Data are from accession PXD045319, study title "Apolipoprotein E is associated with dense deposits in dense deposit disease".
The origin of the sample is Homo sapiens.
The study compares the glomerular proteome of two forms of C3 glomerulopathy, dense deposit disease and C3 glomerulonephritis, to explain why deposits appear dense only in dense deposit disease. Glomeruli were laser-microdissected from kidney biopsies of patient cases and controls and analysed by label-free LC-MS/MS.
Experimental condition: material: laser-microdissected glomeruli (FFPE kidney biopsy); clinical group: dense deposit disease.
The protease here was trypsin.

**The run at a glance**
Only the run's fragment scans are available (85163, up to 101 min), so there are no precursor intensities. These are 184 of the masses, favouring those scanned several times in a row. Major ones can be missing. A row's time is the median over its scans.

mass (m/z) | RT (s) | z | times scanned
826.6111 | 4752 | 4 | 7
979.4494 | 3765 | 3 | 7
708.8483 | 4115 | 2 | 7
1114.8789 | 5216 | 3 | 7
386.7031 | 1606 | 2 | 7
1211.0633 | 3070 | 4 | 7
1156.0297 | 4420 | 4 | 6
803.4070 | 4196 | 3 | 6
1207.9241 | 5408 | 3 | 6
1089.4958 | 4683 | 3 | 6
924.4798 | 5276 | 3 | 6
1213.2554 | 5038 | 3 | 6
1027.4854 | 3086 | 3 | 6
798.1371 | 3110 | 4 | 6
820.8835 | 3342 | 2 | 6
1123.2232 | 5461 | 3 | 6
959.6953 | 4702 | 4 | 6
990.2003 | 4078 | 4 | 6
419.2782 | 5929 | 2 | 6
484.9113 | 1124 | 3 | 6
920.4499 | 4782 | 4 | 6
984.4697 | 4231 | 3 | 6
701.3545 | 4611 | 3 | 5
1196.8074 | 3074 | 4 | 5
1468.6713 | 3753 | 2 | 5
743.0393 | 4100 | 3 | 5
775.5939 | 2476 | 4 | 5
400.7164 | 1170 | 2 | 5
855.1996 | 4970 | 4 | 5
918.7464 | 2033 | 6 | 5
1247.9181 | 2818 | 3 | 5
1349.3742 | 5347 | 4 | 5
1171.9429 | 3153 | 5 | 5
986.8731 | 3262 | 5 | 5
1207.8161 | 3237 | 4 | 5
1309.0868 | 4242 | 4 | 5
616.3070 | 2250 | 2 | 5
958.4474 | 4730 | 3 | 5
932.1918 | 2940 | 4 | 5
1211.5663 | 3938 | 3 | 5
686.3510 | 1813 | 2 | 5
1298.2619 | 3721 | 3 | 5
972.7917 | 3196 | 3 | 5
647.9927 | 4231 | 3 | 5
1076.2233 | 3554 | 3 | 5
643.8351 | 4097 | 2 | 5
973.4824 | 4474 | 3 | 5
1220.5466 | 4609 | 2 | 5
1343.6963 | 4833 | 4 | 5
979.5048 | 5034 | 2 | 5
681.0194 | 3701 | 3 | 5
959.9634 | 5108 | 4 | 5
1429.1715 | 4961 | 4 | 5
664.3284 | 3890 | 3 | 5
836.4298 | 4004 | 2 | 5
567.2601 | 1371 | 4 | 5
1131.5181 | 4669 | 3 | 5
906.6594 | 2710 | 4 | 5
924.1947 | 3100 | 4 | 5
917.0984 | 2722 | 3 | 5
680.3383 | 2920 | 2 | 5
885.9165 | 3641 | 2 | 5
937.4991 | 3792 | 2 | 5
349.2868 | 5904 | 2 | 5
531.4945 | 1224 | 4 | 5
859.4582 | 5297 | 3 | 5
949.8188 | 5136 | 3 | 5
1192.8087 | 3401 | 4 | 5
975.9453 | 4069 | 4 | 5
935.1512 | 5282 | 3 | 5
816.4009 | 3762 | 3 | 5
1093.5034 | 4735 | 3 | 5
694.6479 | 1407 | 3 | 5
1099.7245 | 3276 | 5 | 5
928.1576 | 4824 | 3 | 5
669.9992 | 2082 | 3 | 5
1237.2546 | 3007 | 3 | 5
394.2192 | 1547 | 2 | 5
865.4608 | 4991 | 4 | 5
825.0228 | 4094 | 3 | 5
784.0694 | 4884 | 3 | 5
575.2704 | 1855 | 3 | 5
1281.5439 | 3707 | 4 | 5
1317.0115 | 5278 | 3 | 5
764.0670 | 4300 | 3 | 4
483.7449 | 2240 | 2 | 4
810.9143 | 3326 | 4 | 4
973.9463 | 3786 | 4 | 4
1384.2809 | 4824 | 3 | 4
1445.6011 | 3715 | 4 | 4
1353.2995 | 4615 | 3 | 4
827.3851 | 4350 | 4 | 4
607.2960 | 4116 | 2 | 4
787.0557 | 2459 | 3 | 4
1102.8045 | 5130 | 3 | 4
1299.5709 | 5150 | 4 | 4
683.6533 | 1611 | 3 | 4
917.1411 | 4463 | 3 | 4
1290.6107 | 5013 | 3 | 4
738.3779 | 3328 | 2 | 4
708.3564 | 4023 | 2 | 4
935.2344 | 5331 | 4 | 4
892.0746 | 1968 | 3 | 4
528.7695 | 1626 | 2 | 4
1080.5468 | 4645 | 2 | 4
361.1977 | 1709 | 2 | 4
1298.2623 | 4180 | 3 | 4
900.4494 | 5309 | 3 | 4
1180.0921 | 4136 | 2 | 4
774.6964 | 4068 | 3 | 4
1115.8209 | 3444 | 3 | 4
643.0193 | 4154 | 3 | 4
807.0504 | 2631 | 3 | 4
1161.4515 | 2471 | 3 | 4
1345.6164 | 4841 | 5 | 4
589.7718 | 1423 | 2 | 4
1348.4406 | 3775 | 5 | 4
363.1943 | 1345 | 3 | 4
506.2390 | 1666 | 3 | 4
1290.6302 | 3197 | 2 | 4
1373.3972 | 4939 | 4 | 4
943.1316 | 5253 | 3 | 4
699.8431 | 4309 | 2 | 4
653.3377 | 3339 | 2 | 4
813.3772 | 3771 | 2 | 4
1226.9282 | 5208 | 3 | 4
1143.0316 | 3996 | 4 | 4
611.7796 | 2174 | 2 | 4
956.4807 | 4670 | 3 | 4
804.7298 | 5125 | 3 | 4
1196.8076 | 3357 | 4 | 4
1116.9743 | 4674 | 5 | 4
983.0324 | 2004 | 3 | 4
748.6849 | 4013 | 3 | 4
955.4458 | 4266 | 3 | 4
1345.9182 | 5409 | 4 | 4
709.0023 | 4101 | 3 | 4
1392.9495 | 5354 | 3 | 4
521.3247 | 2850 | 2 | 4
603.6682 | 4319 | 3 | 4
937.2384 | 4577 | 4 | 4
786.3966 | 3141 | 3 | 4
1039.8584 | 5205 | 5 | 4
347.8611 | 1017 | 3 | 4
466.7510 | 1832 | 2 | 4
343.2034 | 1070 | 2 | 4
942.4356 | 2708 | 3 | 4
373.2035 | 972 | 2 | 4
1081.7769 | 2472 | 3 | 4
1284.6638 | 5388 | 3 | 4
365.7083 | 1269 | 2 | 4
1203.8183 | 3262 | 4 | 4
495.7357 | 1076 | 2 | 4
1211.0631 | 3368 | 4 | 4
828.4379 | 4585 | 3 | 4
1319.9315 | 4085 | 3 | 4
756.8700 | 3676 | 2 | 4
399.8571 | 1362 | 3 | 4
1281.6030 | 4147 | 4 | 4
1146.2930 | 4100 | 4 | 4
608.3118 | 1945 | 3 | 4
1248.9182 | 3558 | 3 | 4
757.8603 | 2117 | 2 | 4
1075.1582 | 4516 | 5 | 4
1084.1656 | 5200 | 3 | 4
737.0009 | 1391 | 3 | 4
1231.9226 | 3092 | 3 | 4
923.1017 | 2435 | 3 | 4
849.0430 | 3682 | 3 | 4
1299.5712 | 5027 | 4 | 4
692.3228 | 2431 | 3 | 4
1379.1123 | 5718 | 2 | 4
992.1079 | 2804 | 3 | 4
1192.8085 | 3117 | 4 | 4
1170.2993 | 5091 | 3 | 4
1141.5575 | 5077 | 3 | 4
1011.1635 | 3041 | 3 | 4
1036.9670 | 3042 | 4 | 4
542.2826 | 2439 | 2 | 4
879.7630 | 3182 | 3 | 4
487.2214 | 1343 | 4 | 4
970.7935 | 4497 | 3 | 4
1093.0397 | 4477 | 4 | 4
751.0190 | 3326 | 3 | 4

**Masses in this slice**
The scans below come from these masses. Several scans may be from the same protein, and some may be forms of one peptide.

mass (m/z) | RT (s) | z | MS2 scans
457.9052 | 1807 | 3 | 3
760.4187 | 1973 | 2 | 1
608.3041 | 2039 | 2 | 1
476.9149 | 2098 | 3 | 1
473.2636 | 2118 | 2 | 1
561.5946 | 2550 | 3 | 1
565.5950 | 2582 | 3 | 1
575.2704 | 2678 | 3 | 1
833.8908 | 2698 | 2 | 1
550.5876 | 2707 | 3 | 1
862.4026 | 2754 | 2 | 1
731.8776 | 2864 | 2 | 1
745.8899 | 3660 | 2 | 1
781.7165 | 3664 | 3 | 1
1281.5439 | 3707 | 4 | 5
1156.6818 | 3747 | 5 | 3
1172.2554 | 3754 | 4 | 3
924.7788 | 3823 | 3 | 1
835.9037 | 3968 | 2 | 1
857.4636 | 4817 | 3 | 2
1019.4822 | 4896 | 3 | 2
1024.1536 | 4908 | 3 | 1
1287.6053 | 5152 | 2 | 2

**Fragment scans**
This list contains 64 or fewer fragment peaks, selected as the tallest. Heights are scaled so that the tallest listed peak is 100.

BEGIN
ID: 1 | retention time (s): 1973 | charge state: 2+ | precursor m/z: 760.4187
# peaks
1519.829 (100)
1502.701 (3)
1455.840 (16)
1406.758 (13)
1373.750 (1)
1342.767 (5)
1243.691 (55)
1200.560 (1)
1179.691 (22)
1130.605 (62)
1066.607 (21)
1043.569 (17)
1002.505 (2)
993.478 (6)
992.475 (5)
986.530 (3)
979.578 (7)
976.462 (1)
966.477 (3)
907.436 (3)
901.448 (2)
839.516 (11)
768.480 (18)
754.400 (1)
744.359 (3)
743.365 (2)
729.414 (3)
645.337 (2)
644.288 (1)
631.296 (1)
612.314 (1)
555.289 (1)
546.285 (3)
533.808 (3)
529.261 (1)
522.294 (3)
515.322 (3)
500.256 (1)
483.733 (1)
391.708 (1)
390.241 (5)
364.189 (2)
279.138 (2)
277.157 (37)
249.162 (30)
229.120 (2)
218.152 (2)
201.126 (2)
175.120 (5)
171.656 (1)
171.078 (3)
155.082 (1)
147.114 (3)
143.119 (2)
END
Explained peaks: y1 +K = 147.11 | y2 +A = 218.15 | y5 +PSL = 515.32 | y7 +PR = 768.48 | y8 +A = 839.52 | y10 +GM(ox) = 1043.57 | y10^2 = 522.29 | y11 +S = 1130.61 | y12 +I = 1243.69 | y13 +Y = 1406.76 | b2 +IY = 277.16 | b3 +I = 390.24 | b13 = 1373.75 | y2-17 = 201.13 | y10-64 = 979.58 | y11-64 = 1066.61 | y12-64 = 1179.69 | y13-64 = 1342.77 | a2 = 249.16 | int. YIS = 364.19
Peptide call: IYISGM(ox)APRPSLAK (high)
Source protein: Vitronectin (VTN, P04004)

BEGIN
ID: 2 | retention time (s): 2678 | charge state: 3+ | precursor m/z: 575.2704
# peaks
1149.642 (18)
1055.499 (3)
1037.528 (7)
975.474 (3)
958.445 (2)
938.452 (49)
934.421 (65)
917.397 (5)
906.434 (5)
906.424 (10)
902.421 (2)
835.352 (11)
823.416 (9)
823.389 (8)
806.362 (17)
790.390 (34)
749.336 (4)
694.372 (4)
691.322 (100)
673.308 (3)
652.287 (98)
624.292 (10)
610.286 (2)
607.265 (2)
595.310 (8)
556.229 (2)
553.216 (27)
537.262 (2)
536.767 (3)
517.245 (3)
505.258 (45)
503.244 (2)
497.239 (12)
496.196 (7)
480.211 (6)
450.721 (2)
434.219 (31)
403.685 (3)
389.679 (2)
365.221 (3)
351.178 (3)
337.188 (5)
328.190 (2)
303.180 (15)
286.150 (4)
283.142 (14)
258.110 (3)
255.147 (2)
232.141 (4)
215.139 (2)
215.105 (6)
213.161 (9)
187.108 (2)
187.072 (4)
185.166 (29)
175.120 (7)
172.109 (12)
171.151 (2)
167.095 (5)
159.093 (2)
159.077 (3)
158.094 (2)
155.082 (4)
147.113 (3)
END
Explained peaks: y1 +R = 175.12 | y2 +G = 232.14 | y3 +A = 303.18 | y4 +M = 434.22 | y5 +A = 505.26 | y7 +DA = 691.32 | y8 +V = 790.39 | y10 +GQ = 975.47 | y11^2 +P = 536.77 | b3 +(cam)-DWH = 496.20 | b4 +G = 553.22 | b5 +V = 652.29 | b6 +P = 749.34 | b7 +G = 806.36 | b7^2 = 403.69 | b8 +Q = 934.42 | b9^2 +V = 517.25 | b11^2 +DA = 610.29 | y1-17 = 158.09 | y3-17 = 286.15 | y7-18 = 673.31 | y9-18^2 = 450.72 | y10-17 = 958.45 | y11-17 = 1055.50 | b8-17 = 917.40 | a5 = 624.29 | a8 = 906.42 | int. PG = 155.08 | int. DA-28 = 159.08 | int. DA = 187.07 | int. VD-28 = 187.11 | int. VD = 215.11 | int. DAA = 258.11 | int. PGQ = 283.14 | int. PGQVD = 497.24 | imm(W) = 159.09
Peptide call: (cam)-DWHGVPGQVDAAMAGR (low); else DWH(cam)GVPGQVDAAMAGR (very low)
Source protein: Vitronectin (VTN, P04004), if the peptide is right

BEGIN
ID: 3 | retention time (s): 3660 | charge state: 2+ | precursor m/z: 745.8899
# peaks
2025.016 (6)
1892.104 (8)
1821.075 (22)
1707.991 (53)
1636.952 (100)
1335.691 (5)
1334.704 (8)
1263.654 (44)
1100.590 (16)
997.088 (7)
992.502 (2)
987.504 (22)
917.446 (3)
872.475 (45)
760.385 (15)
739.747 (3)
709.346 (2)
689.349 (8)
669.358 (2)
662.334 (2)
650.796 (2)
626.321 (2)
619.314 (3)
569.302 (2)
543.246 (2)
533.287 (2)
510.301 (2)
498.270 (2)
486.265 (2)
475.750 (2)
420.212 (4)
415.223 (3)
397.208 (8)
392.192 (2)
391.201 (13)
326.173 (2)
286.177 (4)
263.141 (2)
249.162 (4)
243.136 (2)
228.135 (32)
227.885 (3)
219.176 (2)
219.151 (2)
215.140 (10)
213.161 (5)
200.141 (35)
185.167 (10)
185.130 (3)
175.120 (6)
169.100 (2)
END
Explained peaks: y4 = 420.21 | y6 +EL = 662.33 | y8 +PL = 872.48 | y9 +D = 987.50 | y10 +L = 1100.59 | y11 +Y = 1263.65 | y12 +A = 1334.70 | b2 +(cam)-VA = 228.14 | b3 +Y = 391.20 | b5 +LD = 619.31 | a2 = 200.14 | int. LE-28 = 215.14 | int. LE = 243.14 | int. LDP = 326.17
Peptide call: (cam)-VAYLDPLELSEGK (medium)
Source protein: Basal cell adhesion molecule (BCAM, P50895), if the peptide is right

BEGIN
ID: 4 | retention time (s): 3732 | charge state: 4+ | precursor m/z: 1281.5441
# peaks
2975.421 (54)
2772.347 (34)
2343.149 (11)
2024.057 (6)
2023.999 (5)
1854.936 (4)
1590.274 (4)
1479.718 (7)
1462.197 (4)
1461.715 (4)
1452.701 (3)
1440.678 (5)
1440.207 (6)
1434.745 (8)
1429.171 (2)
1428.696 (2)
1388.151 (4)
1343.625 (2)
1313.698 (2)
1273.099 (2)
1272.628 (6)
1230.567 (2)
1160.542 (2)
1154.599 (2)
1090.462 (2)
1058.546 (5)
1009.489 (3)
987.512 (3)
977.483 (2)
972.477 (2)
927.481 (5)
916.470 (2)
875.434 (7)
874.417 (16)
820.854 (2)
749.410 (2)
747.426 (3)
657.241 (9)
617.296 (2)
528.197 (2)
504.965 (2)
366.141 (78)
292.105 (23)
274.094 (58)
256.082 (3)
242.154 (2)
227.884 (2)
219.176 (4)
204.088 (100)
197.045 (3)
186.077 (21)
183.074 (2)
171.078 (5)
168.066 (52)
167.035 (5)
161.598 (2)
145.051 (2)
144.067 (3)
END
Explained peaks: y8 = 874.42 | y9 +L = 987.51 | y10 +A = 1058.55 | y13 +AAL = 1313.70 | y14 +D = 1428.70 | y20 = 2024.00 | y23 +GFD = 2343.15 | y25^2 +SD = 1273.10 | y11-17 = 1154.60 | ox HexNAc fragment = 144.07 | ox HexNAc-2H2O = 168.07 | ox HexNAc-H2O = 186.08 | ox HexNAc = 204.09 | ox HexHexNAc = 366.14 | ox Hex2HexNAc = 528.20 | Y0 = 2772.35 | Y1 = 2975.42
Peptide call: NISDGFDGIPDNVDAALALPAHSYSGR, glycosylated (about 2351 Da of glycan, composition uncertain) (fairly high)
Source protein: Vitronectin (VTN, P04004)

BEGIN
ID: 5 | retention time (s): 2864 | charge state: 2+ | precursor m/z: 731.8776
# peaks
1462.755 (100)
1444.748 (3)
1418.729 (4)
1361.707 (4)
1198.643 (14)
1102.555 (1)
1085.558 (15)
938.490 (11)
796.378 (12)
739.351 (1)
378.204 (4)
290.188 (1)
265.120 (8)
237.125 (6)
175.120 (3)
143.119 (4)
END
Explained peaks: y1 +R = 175.12 | y5 = 739.35 | y6 +G = 796.38 | y7 +K(me) = 938.49 | y8 +F = 1085.56 | y9 +L = 1198.64 | y10 +Y = 1361.71 | b2 +TY = 265.12 | b3 +L = 378.20 | b9 = 1102.56 | a2 = 237.13 | parent = 1462.76 | int. FK(me) = 290.19
Peptide call: TYLFK(me)GSQYWR (fairly high)
Source protein: Vitronectin (VTN, P04004)

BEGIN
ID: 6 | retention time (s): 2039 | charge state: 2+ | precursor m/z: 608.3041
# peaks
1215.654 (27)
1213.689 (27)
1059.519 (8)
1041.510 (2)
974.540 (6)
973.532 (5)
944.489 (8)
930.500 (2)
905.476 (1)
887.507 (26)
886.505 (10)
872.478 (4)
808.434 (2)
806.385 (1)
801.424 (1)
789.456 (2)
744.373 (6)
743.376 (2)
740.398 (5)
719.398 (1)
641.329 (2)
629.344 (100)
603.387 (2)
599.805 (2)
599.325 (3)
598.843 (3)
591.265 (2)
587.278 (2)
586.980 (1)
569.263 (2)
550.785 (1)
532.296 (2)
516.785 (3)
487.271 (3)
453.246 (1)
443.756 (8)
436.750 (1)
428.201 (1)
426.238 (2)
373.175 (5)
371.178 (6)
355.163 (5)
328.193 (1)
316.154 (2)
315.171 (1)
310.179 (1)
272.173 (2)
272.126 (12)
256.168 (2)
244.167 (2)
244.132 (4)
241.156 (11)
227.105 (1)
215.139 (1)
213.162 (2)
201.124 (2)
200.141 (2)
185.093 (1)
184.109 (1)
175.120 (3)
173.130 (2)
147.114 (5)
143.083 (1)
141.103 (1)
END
Explained peaks: y1 +R = 175.12 | y2 +P = 272.17 | y4 +PY = 532.30 | y5 +P = 629.34 | y6 +D = 744.37 | y8 +TV = 944.49 | y9 +D = 1059.52 | b2 +(cam)-VD = 272.13 | b3 +T = 373.18 | y9-18 = 1041.51 | b3-18 = 355.16 | b5-18 = 569.26 | a2 = 244.13 | int. TV-28 = 173.13 | int. TV = 201.12 | int. DTV = 316.15
Peptide call: (cam)-VDTVDPPYPR (fairly high)
Source protein: Vitronectin (VTN, P04004)

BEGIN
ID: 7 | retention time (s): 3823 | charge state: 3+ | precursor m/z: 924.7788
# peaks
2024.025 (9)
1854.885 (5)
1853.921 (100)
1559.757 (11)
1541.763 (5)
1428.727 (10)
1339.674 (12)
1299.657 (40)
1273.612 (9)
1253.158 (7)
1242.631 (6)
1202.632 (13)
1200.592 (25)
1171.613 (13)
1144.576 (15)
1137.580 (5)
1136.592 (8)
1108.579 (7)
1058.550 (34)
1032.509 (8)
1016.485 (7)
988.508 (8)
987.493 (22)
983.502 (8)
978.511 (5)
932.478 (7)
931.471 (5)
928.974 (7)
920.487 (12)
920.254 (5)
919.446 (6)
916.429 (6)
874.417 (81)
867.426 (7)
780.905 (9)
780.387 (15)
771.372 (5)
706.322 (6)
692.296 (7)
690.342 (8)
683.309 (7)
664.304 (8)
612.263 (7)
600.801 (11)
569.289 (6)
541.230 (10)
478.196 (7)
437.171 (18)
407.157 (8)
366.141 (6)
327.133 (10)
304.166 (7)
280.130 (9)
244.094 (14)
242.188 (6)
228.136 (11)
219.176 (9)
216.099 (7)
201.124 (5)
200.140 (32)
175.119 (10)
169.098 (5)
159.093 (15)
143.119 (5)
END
Explained peaks: y1 +R = 175.12 | y6 = 706.32 | y8 +PA = 874.42 | y9 +L = 987.49 | y10 +A = 1058.55 | y11 +L = 1171.61 | y14 +DAA = 1428.73 | y18 = 1853.92 | y20 +GI = 2024.03 | b2 +NI = 228.14 | b10 = 1016.49 | a2 = 200.14 | int. PA = 169.10 | int. IS = 201.12 | int. PDN = 327.13 | int. SDGF = 407.16 | int. PDNVD = 541.23 | int. PDNVDA = 612.26
Peptide call: NISDGFDGIPDNVDAALALPAHSYSGR (fairly high)
Source protein: Vitronectin (VTN, P04004)

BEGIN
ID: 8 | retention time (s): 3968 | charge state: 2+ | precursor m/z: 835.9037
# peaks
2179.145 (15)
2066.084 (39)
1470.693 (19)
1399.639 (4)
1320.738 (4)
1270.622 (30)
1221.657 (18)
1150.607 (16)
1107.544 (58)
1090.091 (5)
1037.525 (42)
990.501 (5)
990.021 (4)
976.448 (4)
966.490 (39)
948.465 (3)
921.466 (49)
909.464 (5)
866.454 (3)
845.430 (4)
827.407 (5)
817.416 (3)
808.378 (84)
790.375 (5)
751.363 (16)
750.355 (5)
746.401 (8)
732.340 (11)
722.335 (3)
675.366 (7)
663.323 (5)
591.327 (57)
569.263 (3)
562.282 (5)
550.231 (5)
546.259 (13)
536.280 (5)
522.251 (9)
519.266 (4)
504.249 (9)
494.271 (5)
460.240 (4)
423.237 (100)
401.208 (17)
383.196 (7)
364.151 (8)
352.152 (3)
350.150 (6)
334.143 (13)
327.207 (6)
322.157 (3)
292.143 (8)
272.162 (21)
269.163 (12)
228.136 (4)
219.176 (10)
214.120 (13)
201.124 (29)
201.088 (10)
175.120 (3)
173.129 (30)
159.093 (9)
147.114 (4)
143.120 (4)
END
Explained peaks: y2 +HL = 269.16 | y4 +PG = 423.24 | y5 +A = 494.27 | y6 +P = 591.33 | y7 +C(cam) = 751.36 | y8 +G = 808.38 | y9 +L = 921.47 | y10 +W = 1107.54 | y11 +Y = 1270.62 | y12 +Q(deam) = 1399.64 | y13 +A = 1470.69 | b2 +SI = 201.12 | b3 +A = 272.16 | b4 +Q(deam) = 401.21 | b6 +YW = 750.36 | b4-18 = 383.20 | b5-18 = 546.26 | b6-18 = 732.34 | b7-18 = 845.43 | a2 = 173.13 | int. AQ(deam) = 201.09 | int. PGH = 292.14 | int. YW-28 = 322.16 | int. YW = 350.15 | int. AQ(deam)Y = 364.15 | int. AQ(deam)YW = 550.23 | imm(W) = 159.09
Peptide call: SIAQ(deam)YWLGC(cam)PAPGHL (high)
Source protein: Vitronectin (VTN, P04004)

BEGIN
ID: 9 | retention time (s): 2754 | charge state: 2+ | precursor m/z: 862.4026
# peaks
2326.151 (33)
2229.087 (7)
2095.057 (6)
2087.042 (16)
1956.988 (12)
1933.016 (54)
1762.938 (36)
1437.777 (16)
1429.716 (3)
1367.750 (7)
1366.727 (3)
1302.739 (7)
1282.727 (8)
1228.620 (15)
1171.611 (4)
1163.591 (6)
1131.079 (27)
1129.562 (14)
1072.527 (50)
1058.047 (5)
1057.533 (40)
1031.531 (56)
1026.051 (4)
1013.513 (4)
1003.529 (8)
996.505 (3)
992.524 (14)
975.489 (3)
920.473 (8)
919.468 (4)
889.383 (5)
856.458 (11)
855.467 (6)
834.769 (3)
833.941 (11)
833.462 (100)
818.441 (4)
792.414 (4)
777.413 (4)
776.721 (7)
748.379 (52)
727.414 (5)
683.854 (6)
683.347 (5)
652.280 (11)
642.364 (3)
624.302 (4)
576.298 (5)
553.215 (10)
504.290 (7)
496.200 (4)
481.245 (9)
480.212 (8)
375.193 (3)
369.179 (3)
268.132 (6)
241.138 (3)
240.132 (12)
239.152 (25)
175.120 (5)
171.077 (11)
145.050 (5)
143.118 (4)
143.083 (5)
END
Explained peaks: y1 +R = 175.12 | y6 = 576.30 | y10 = 975.49 | y11 +P = 1072.53 | y12 +V = 1171.61 | y13 +G = 1228.62 | y14^2 +H = 683.35 | b3 +D(cam)WH = 496.20 | b4 +G = 553.22 | b5 +V = 652.28 | y14^2 iso1 = 683.85
Peptide call: D(cam)WHGVPGQVDAAMAGR (very low); else DWH(cam)GVPGQVDAAMAGR (very low); else (cam)-DWHGVPGQVDAAMAGR (very low)
Source protein: Vitronectin (VTN, P04004), if the peptide is right

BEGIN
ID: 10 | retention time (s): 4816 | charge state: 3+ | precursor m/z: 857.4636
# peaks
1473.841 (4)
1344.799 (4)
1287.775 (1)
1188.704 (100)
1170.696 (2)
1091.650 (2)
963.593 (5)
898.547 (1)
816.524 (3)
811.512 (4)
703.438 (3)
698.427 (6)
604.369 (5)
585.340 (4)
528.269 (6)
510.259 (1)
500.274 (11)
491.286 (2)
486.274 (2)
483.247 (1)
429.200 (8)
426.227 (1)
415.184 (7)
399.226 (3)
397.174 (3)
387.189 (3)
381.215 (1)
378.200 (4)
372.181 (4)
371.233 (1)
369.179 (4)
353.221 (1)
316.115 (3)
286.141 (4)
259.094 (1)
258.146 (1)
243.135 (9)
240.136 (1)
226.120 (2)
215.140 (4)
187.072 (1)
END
Explained peaks: -
Peptide call: unassigned

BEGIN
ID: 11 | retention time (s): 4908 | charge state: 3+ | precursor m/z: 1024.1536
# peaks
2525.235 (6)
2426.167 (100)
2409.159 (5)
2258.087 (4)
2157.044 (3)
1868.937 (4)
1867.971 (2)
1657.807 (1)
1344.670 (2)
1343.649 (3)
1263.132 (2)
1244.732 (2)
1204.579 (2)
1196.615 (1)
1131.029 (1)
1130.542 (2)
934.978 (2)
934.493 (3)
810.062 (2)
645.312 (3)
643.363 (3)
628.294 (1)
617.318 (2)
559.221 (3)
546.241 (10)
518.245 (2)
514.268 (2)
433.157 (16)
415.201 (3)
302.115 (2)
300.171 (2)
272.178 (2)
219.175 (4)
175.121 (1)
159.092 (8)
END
Explained peaks: y1 +R = 175.12 | y4 +K(me)YY = 643.36 | y10 = 1343.65 | y13 +QSV = 1657.81 | y15 +PI = 1867.97 | y15^2 = 934.49 | y17 +C(cam)E = 2157.04 | y18 +T = 2258.09 | y20 +PA = 2426.17 | y21 +V = 2525.24 | y21^2 = 1263.13 | b3 +MDW = 433.16 | b4 +L = 546.24 | b5 +V = 645.31 | y20-17 = 2409.16 | y20-18^2 = 1204.58 | a4 = 518.25 | a5 = 617.32 | int. WL-28 = 272.18 | int. WL = 300.17 | int. DW = 302.12 | int. DWL = 415.20 | int. DWLV = 514.27 | int. PATC(cam)E = 559.22 | imm(W) = 159.09
Peptide call: MDWLVPATC(cam)EPIQSVFFFSGDK(me)YYR (very low)
Source protein: Vitronectin (VTN, P04004), if the peptide is right

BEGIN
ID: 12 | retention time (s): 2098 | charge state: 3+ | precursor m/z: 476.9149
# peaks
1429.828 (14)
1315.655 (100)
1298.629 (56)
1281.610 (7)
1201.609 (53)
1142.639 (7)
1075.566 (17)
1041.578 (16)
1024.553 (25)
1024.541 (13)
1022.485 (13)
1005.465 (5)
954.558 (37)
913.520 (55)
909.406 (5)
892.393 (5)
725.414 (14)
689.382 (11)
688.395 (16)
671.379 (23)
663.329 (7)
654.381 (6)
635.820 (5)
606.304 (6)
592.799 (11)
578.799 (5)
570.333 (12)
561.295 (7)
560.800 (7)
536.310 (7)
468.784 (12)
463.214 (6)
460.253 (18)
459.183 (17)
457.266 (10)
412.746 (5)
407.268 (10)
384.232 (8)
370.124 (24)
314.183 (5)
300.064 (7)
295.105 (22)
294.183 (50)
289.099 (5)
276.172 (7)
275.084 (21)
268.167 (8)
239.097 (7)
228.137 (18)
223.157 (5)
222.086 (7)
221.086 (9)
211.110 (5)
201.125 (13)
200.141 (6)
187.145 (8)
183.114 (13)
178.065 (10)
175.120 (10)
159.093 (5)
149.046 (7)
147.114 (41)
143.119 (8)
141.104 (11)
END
Explained peaks: y1 +K = 147.11 | y2 +F = 294.18 | y3 +L = 407.27 | y4 +Y = 570.33 | y5 +T = 671.38 | y7 +GK(cam) = 913.52 | y7^2 = 457.27 | y8 +Q = 1041.58 | y9 +C(cam) = 1201.61 | y10 +N = 1315.66 | b2 +IN = 228.14 | b8 = 1022.49 | y2-18 = 276.17 | y8-17 = 1024.55 | y9-17^2 = 592.80 | y10-17 = 1298.63 | b2-17 = 211.11 | a2 = 200.14 | int. NC(cam) = 275.08 | int. C(cam)Q = 289.10
Peptide call: INC(cam)QGK(cam)TYLFK (medium)
Source protein: Vitronectin (VTN, P04004), if the peptide is right

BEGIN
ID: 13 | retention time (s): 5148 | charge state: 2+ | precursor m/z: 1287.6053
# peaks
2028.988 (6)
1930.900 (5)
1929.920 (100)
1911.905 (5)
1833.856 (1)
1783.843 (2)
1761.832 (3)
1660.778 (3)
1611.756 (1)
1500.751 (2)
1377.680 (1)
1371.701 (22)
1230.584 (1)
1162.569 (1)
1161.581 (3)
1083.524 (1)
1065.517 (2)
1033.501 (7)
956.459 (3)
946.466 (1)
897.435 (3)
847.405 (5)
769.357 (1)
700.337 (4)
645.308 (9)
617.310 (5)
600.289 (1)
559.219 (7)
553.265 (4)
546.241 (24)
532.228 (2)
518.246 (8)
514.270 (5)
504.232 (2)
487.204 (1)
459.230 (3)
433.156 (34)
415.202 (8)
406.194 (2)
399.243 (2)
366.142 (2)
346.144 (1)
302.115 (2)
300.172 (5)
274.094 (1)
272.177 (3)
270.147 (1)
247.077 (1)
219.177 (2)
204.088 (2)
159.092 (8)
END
Explained peaks: y4 = 406.19 | y5 +F = 553.27 | y6 +F = 700.34 | y7 +F = 847.41 | y8 +V = 946.47 | y9 +S = 1033.50 | y12 +PIQ = 1371.70 | y13 +E = 1500.75 | y14 +C(cam) = 1660.78 | y15 +T = 1761.83 | y17 +PA = 1929.92 | y18 +V = 2028.99 | b2 +MD = 247.08 | b3 +W = 433.16 | b4 +L = 546.24 | b5 +V = 645.31 | y17-18 = 1911.91 | y17-18^2 = 956.46 | a4 = 518.25 | int. PAT = 270.15 | int. WL-28 = 272.18 | int. WL = 300.17 | int. DW = 302.12 | int. WLV = 399.24 | int. DWL = 415.20 | int. DWLV = 514.27 | int. PATC(cam)E = 559.22 | imm(W) = 159.09
Peptide call: MDWLVPATC(cam)EPIQSVFFFSGDK (high)
Source protein: Vitronectin (VTN, P04004)

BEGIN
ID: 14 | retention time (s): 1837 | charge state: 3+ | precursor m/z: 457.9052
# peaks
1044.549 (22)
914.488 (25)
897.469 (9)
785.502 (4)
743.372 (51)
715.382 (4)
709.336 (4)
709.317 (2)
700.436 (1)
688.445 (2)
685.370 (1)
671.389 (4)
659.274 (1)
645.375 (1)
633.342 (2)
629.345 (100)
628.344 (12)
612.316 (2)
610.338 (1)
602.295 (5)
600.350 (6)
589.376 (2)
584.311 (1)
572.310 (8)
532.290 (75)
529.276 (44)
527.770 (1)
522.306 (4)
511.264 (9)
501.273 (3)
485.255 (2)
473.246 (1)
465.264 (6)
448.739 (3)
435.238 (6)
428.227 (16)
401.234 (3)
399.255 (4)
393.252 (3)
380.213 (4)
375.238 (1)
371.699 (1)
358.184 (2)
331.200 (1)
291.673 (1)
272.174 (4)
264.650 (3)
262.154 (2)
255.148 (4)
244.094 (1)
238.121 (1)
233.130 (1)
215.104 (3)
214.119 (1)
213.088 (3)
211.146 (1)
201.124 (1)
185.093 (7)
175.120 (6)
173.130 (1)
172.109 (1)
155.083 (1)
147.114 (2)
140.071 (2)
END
Against scan 6, this peptide measures about 156.10 Da heavier. Shared peaks include scan 6's y1, y2, y4 and y5. Moved by the same mass: that scan's b2 to 428.23 (b3 here), b3 to 529.28 (b4 here).
Explained peaks: y1 +R = 175.12 | y2 +P = 272.17 | y3 +Y = 435.24 | y4 +P = 532.29 | y5 +P = 629.35 | b3 +(cam)-RVD = 428.23 | b4 +T = 529.28 | b5 +V = 628.34 | b6 +D = 743.37 | y2-17 = 255.15 | y5-17 = 612.32 | b4-18 = 511.26 | b5-18 = 610.34 | a5 = 600.35 | a6 = 715.38 | int. TV-28 = 173.13 | int. DP-28 = 185.09 | int. TV = 201.12 | int. DP = 213.09 | int. VD = 215.10
Peptide call: (cam)-RVDTVDPPYPR (medium)
Source protein: Vitronectin (VTN, P04004), if the peptide is right

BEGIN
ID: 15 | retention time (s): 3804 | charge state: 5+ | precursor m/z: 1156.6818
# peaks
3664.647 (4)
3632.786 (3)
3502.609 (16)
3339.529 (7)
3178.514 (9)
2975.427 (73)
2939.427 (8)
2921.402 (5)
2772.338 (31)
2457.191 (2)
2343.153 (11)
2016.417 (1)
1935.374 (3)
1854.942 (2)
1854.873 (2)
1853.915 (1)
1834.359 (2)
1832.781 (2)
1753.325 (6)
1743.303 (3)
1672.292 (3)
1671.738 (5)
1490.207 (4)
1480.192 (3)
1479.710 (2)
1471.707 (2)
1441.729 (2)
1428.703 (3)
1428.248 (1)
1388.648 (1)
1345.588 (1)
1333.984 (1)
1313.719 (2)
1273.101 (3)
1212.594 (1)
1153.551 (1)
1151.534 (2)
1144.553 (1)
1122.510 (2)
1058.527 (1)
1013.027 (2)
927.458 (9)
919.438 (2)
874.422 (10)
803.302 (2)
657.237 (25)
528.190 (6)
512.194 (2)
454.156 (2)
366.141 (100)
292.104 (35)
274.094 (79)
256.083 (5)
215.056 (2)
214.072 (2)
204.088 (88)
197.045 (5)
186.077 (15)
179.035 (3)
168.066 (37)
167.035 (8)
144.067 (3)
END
Explained peaks: y8 = 874.42 | y10 +AL = 1058.53 | y13 +AAL = 1313.72 | y14 +D = 1428.70 | y18 = 1853.92 | y18^2 = 927.46 | y23 = 2343.15 | y25^2 +SD = 1273.10 | ox HexNAc fragment = 144.07 | ox HexNAc-2H2O = 168.07 | ox HexNAc-H2O = 186.08 | ox HexNAc = 204.09 | ox NeuAc-H2O = 274.09 | ox NeuAc = 292.10 | ox HexHexNAc = 366.14 | ox HexHexNAcFuc = 512.19 | ox Hex2HexNAc = 528.19 | ox HexHexNAcNeuAc = 657.24 | Y0 = 2772.34 | Y1 = 2975.43 | Y2 = 3178.51 | Y4 = 3502.61 | Y5 = 3664.65
Peptide call: N(HexNAc5Hex6Fuc1NeuAc3)ISDGFDGIPDNVDAALALPAHSYSGR (fairly high)
Source protein: Vitronectin (VTN, P04004)

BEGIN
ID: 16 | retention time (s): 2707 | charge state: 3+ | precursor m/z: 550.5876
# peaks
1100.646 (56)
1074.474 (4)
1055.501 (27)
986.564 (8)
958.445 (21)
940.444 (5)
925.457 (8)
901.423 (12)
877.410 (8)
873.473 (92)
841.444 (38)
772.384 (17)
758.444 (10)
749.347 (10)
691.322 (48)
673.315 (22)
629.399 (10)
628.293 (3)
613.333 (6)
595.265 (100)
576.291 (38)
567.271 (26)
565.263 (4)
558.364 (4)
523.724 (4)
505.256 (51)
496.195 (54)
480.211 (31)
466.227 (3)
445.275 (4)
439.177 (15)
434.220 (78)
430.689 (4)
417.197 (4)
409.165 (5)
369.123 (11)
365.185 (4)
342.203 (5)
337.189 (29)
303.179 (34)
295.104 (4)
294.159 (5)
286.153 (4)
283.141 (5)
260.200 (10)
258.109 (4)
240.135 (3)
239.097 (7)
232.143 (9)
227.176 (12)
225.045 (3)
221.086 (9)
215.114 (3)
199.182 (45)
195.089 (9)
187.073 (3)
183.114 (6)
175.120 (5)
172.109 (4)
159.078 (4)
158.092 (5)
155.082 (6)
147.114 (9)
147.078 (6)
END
Explained peaks: y1 +R = 175.12 | y2 +G = 232.14 | y3 +A = 303.18 | y4 +M = 434.22 | y5 +A = 505.26 | y6 +A = 576.29 | y7 +D = 691.32 | y9 +Q(-nh3)V = 901.42 | y10 +G = 958.45 | y11 +P = 1055.50 | b3 +DWH = 439.18 | b4 +G = 496.20 | b5 +V = 595.27 | b7 +PG = 749.35 | b8^2 +Q(-nh3) = 430.69 | b10 +VD = 1074.47 | y1-17 = 158.09 | y2-17 = 215.11 | y3-17 = 286.15 | y4-17 = 417.20 | y7-18 = 673.32 | y8-18 = 772.38 | y10-18 = 940.44 | a5 = 567.27 | int. PG = 155.08 | int. DA-28 = 159.08 | int. DA = 187.07 | int. HG = 195.09 | int. DAA = 258.11 | int. HGV = 294.16 | int. VPGQ(-nh3) = 365.19 | int. PGQ(-nh3)VD = 480.21
Peptide call: DWHGVPGQ(-nh3)VDAAMAGR (medium)
Source protein: Vitronectin (VTN, P04004), if the peptide is right

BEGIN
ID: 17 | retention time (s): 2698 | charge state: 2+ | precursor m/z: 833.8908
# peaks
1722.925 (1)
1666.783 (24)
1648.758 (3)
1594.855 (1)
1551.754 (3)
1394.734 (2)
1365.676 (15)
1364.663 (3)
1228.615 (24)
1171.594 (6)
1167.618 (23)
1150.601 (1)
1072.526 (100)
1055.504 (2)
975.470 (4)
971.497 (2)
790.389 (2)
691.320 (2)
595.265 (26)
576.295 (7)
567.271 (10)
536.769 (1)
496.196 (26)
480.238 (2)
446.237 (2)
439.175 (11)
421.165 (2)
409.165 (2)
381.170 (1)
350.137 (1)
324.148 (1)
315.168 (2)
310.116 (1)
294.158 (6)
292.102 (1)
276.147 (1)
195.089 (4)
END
Explained peaks: y6 = 576.30 | y7 +D = 691.32 | y8 +V = 790.39 | y10 +GQ = 975.47 | y11 +P = 1072.53 | y11^2 = 536.77 | y12 +V = 1171.59 | y13 +G = 1228.62 | y14 +H = 1365.68 | y15 +W = 1551.75 | b3 +DWH = 439.18 | b4 +G = 496.20 | b5 +V = 595.27 | y11-17 = 1055.50 | b3-18 = 421.17 | a5 = 567.27 | parent = 1666.78 | int. HG = 195.09 | int. HGV = 294.16 | int. WH = 324.15 | int. WHG = 381.17 | int. WHGV = 480.24
Peptide call: DWHGVPGQVDAAMAGR (high)
Source protein: Vitronectin (VTN, P04004)

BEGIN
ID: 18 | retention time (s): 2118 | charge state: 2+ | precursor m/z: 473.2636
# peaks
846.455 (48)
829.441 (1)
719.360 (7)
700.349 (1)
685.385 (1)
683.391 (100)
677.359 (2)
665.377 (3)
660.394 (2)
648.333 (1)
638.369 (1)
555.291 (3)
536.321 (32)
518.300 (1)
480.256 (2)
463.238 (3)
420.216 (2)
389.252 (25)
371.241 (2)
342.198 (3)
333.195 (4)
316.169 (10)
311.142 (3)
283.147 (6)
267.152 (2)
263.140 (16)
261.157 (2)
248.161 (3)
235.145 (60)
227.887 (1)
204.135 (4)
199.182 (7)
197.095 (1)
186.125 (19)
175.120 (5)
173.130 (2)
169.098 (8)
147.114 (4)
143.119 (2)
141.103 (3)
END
Explained peaks: y1 +K = 147.11 | y2 +G = 204.14 | y3 +K(cam) = 389.25 | y4 +F = 536.32 | y5 +F = 683.39 | y5^2 = 342.20 | y6 +Y = 846.46 | b2 +VY = 263.14 | y2-18 = 186.13 | y3-18 = 371.24 | a2 = 235.15 | int. YF-28 = 283.15 | int. YF = 311.14 | int. FK(cam) = 333.20
Peptide call: VYFFK(cam)GK (medium); else VYFFKGK(cam) (very low)
Source protein: Vitronectin (VTN, P04004) (or a close relative), if the peptide is right

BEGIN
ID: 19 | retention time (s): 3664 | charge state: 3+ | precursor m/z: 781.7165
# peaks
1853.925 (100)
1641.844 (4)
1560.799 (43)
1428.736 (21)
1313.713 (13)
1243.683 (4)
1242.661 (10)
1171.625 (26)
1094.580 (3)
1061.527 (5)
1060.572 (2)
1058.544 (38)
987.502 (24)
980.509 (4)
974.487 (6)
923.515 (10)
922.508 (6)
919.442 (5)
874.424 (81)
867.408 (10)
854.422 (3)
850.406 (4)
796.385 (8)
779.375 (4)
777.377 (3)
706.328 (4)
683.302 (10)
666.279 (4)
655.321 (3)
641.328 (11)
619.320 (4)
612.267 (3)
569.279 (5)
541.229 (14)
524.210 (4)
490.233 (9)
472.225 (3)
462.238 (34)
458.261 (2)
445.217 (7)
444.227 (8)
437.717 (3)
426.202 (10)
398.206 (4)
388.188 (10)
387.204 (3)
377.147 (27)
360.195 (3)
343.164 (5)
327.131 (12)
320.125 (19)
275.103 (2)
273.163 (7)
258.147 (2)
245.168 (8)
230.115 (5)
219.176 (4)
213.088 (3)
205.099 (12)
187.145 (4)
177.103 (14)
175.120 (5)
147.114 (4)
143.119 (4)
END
Against scan 7, the neutral mass is about 429.19 Da lighter. The peaks in common include that scan's y1, y6, y8, y9, y10, y11, y14 and y18.
Explained peaks: y1 +R = 175.12 | y5 = 569.28 | y6 +H = 706.33 | y7 +A = 777.38 | y8 +P = 874.42 | y8^2 = 437.72 | y9 +L = 987.50 | y10 +A = 1058.54 | y11 +L = 1171.63 | y12 +A = 1242.66 | y13 +A = 1313.71 | y14 +D = 1428.74 | y16 +NV = 1641.84 | y18 +PD = 1853.93 | b2 +GF = 205.10 | b3 +D = 320.13 | b4 +G = 377.15 | b5 +I = 490.23 | y21-17^2 = 1061.53 | b5-18 = 472.23 | a2 = 177.10 | a5 = 462.24 | int. PD = 213.09 | int. PDN = 327.13 | int. PDNV = 426.20 | int. PDNVD = 541.23 | int. PDNVDA = 612.27
Peptide call: GFDGIPDNVDAALALPAHSYSGR (high)
Source protein: Vitronectin (VTN, P04004)

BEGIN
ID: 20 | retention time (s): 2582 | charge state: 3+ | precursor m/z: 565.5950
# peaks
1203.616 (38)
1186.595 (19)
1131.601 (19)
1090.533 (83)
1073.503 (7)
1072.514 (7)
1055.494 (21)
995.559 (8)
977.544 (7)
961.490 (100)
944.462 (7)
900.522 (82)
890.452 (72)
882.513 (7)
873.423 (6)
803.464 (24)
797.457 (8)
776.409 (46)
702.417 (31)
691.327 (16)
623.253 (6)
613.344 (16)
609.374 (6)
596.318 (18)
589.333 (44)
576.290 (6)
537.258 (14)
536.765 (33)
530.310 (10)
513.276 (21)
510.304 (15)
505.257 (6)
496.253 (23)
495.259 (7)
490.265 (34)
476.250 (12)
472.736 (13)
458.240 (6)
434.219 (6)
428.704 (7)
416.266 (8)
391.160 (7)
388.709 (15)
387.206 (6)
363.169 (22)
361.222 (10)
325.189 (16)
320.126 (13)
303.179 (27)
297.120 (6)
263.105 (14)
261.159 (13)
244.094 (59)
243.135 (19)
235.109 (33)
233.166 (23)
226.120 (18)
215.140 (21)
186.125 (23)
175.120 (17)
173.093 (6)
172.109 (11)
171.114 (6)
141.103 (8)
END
Explained peaks: y1 +R = 175.12 | y3 +AG = 303.18 | y4 +M = 434.22 | y5 +A = 505.26 | y6 +A = 576.29 | y7 +D = 691.33 | y11 = 1072.51 | y11^2 = 536.77 | b5 = 623.25 | y11-17 = 1055.49
Peptide call: (fo)-DWHGVPGQVDAAMAGR (very low)
Source protein: Vitronectin (VTN, P04004), if the peptide is right

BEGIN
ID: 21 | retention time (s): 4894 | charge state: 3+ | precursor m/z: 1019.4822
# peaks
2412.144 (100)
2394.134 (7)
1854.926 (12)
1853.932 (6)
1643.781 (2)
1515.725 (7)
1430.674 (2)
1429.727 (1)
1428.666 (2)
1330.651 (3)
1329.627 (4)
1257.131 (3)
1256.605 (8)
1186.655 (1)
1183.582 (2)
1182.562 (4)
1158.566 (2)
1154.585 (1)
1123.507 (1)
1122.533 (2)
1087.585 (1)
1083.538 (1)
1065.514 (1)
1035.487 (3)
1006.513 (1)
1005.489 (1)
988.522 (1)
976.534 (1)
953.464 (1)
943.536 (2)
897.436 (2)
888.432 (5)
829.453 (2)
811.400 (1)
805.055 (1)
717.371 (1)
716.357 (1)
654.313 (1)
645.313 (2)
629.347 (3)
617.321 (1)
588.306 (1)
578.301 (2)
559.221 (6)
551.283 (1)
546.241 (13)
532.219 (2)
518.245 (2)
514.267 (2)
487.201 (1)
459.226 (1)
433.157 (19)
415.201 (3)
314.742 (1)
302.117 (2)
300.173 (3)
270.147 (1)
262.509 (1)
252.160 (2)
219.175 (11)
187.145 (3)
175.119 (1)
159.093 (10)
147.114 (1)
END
Compared with scan 13, this peptide measures about 482.23 Da heavier. Shared peaks include scan 13's b3, b4 and b5. Shifted by that mass: scan 13's y4 to 888.43 (y7 here), y5 to 1035.49 (y8 here), y6 to 1182.56 (y9 here), y7 to 1329.63 (y10 here), y8 to 1428.67 (y11 here).
Explained peaks: y1 +R = 175.12 | y4 +KYY = 629.35 | y7 +SGD = 888.43 | y8 +F = 1035.49 | y8^2 = 518.25 | y9 +F = 1182.56 | y10 +F = 1329.63 | y11 +V = 1428.67 | y12 +S = 1515.73 | y13 +Q = 1643.78 | y15 +PI = 1853.93 | y18^2 +TC(cam)E = 1122.53 | y20 +PA = 2412.14 | b3 +MDW = 433.16 | b4 +L = 546.24 | b5 +V = 645.31 | y20-18 = 2394.13 | int. PAT = 270.15 | int. WL = 300.17 | int. DW = 302.12 | int. DWL = 415.20 | int. DWLV = 514.27 | int. PATC(cam)E = 559.22 | imm(W) = 159.09 | y15 iso1 = 1854.93
Peptide call: MDWLVPATC(cam)EPIQSVFFFSGDKYYR (high)
Source protein: Vitronectin (VTN, P04004)

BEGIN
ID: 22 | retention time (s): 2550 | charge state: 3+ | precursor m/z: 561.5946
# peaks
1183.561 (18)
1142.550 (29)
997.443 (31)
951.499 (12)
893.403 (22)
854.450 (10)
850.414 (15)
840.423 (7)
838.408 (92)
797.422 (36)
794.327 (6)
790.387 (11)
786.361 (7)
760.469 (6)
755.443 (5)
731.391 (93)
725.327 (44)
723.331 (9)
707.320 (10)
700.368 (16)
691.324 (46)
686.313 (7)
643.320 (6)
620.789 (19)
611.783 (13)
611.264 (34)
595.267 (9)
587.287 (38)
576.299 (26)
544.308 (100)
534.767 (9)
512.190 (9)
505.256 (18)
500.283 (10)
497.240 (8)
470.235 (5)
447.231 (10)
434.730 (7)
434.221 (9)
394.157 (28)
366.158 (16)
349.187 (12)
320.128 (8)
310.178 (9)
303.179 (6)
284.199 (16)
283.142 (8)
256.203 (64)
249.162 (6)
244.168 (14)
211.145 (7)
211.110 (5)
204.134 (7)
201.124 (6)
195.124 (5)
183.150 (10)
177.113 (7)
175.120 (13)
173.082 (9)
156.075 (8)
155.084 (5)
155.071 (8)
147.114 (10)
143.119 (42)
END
Explained peaks: y1 +R = 175.12 | y3 +AG = 303.18 | y4 +M = 434.22 | y5 +A = 505.26 | y6 +A = 576.30 | y7 +D = 691.32 | y8 +V = 790.39 | b5 = 595.27 | b8 +P(ox)GQ = 893.40
Peptide call: DWHGVP(ox)GQVDAAMAGR (low); else DW(ox)HGVPGQVDAAMAGR (very low); else DWH(ox)GVPGQVDAAMAGR (very low)
Source protein: Vitronectin (VTN, P04004), if the peptide is right

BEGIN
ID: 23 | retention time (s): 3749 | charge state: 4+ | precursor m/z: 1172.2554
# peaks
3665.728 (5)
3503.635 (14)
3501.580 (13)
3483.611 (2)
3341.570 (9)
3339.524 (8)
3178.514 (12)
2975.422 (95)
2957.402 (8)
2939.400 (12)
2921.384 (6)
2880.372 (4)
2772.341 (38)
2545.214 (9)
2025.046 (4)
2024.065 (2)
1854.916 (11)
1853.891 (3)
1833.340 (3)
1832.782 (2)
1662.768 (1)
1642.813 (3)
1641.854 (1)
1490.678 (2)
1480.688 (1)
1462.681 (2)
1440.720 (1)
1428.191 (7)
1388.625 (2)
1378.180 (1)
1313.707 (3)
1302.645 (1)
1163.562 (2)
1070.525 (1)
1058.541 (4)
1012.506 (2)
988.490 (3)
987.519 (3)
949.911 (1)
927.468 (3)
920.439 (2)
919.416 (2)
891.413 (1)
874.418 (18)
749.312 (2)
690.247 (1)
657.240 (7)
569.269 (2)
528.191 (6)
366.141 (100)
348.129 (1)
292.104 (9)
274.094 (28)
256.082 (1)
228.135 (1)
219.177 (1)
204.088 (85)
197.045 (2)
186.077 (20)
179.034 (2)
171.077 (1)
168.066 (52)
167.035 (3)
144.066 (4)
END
Explained peaks: y5 = 569.27 | y8 +PAH = 874.42 | y9 +L = 987.52 | y10 +A = 1058.54 | y13 +AAL = 1313.71 | y16 +NVD = 1641.85 | y18 +PD = 1853.89 | y18^2 = 927.47 | y20^2 +GI = 1012.51 | y25 = 2545.21 | b2 +NI = 228.14 | b7 = 749.31 | b9 +GI = 919.42 | y23-17^2 = 1163.56 | ox HexNAc fragment = 144.07 | ox HexNAc-2H2O = 168.07 | ox HexNAc-H2O = 186.08 | ox HexNAc = 204.09 | ox NeuAc-H2O = 274.09 | ox NeuAc = 292.10 | ox HexHexNAc = 366.14 | ox Hex2HexNAc = 528.19 | ox HexHexNAcNeuAc = 657.24 | Y0 = 2772.34 | Y1 = 2975.42 | Y2 = 3178.51
Peptide call: N(HexNAc4Hex5NeuAc1)ISDGFDGIPDNVDAALALPAHSYSGR (fairly high)
Source protein: Vitronectin (VTN, P04004)

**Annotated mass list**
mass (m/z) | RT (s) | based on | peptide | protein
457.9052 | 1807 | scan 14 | (cam)-RVDTVDPPYPR (uncertain) | VTN, if the peptide is right
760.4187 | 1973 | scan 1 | IYISGM(ox)APRPSLAK | VTN
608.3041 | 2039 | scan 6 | (cam)-VDTVDPPYPR | VTN
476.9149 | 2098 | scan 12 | INC(cam)QGK(cam)TYLFK (uncertain) | VTN, if the peptide is right
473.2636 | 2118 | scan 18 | VYFFK(cam)GK (uncertain) | VTN (or a close relative), if the peptide is right
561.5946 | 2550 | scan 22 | DWHGVP(ox)GQVDAAMAGR (only a guess) | VTN, if the peptide is right
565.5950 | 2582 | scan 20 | (fo)-DWHGVPGQVDAAMAGR (only a guess) | VTN, if the peptide is right
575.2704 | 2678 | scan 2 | (cam)-DWHGVPGQVDAAMAGR (uncertain) | VTN, if the peptide is right
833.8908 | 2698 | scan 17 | DWHGVPGQVDAAMAGR | VTN
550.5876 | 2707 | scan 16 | DWHGVPGQ(-nh3)VDAAMAGR (uncertain) | VTN, if the peptide is right
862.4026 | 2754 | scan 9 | D(cam)WHGVPGQVDAAMAGR (only a guess) | VTN, if the peptide is right
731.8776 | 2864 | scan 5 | TYLFK(me)GSQYWR | VTN
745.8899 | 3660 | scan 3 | (cam)-VAYLDPLELSEGK (uncertain) | BCAM, if the peptide is right
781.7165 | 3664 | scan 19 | GFDGIPDNVDAALALPAHSYSGR | VTN
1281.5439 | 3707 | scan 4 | NISDGFDGIPDNVDAALALPAHSYSGR with an N-glycan of about 2351 Da, composition not settled | VTN
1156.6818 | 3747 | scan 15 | N(HexNAc5Hex6Fuc1NeuAc3)ISDGFDGIPDNVDAALALPAHSYSGR | VTN
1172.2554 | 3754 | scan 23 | N(HexNAc4Hex5NeuAc1)ISDGFDGIPDNVDAALALPAHSYSGR | VTN
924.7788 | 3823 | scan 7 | NISDGFDGIPDNVDAALALPAHSYSGR | VTN
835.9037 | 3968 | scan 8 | SIAQ(deam)YWLGC(cam)PAPGHL | VTN
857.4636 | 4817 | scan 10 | not assigned | -
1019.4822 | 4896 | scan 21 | MDWLVPATC(cam)EPIQSVFFFSGDKYYR | VTN
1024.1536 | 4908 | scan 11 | MDWLVPATC(cam)EPIQSVFFFSGDK(me)YYR (only a guess) | VTN, if the peptide is right
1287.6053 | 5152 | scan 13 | MDWLVPATC(cam)EPIQSVFFFSGDK | VTN

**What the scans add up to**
- Scans 1, 4, 5, 6, 7, 8, 13, 15, 17, 19, 21 and 23: 9 peptides of Vitronectin (VTN, P04004). These scans cover residues 219-229, 242-268, 338-367, 422-446 and 454-478 of its 478 residues. Scans 2, 9, 11, 12, 14, 16, 18, 20 and 22 may belong here too.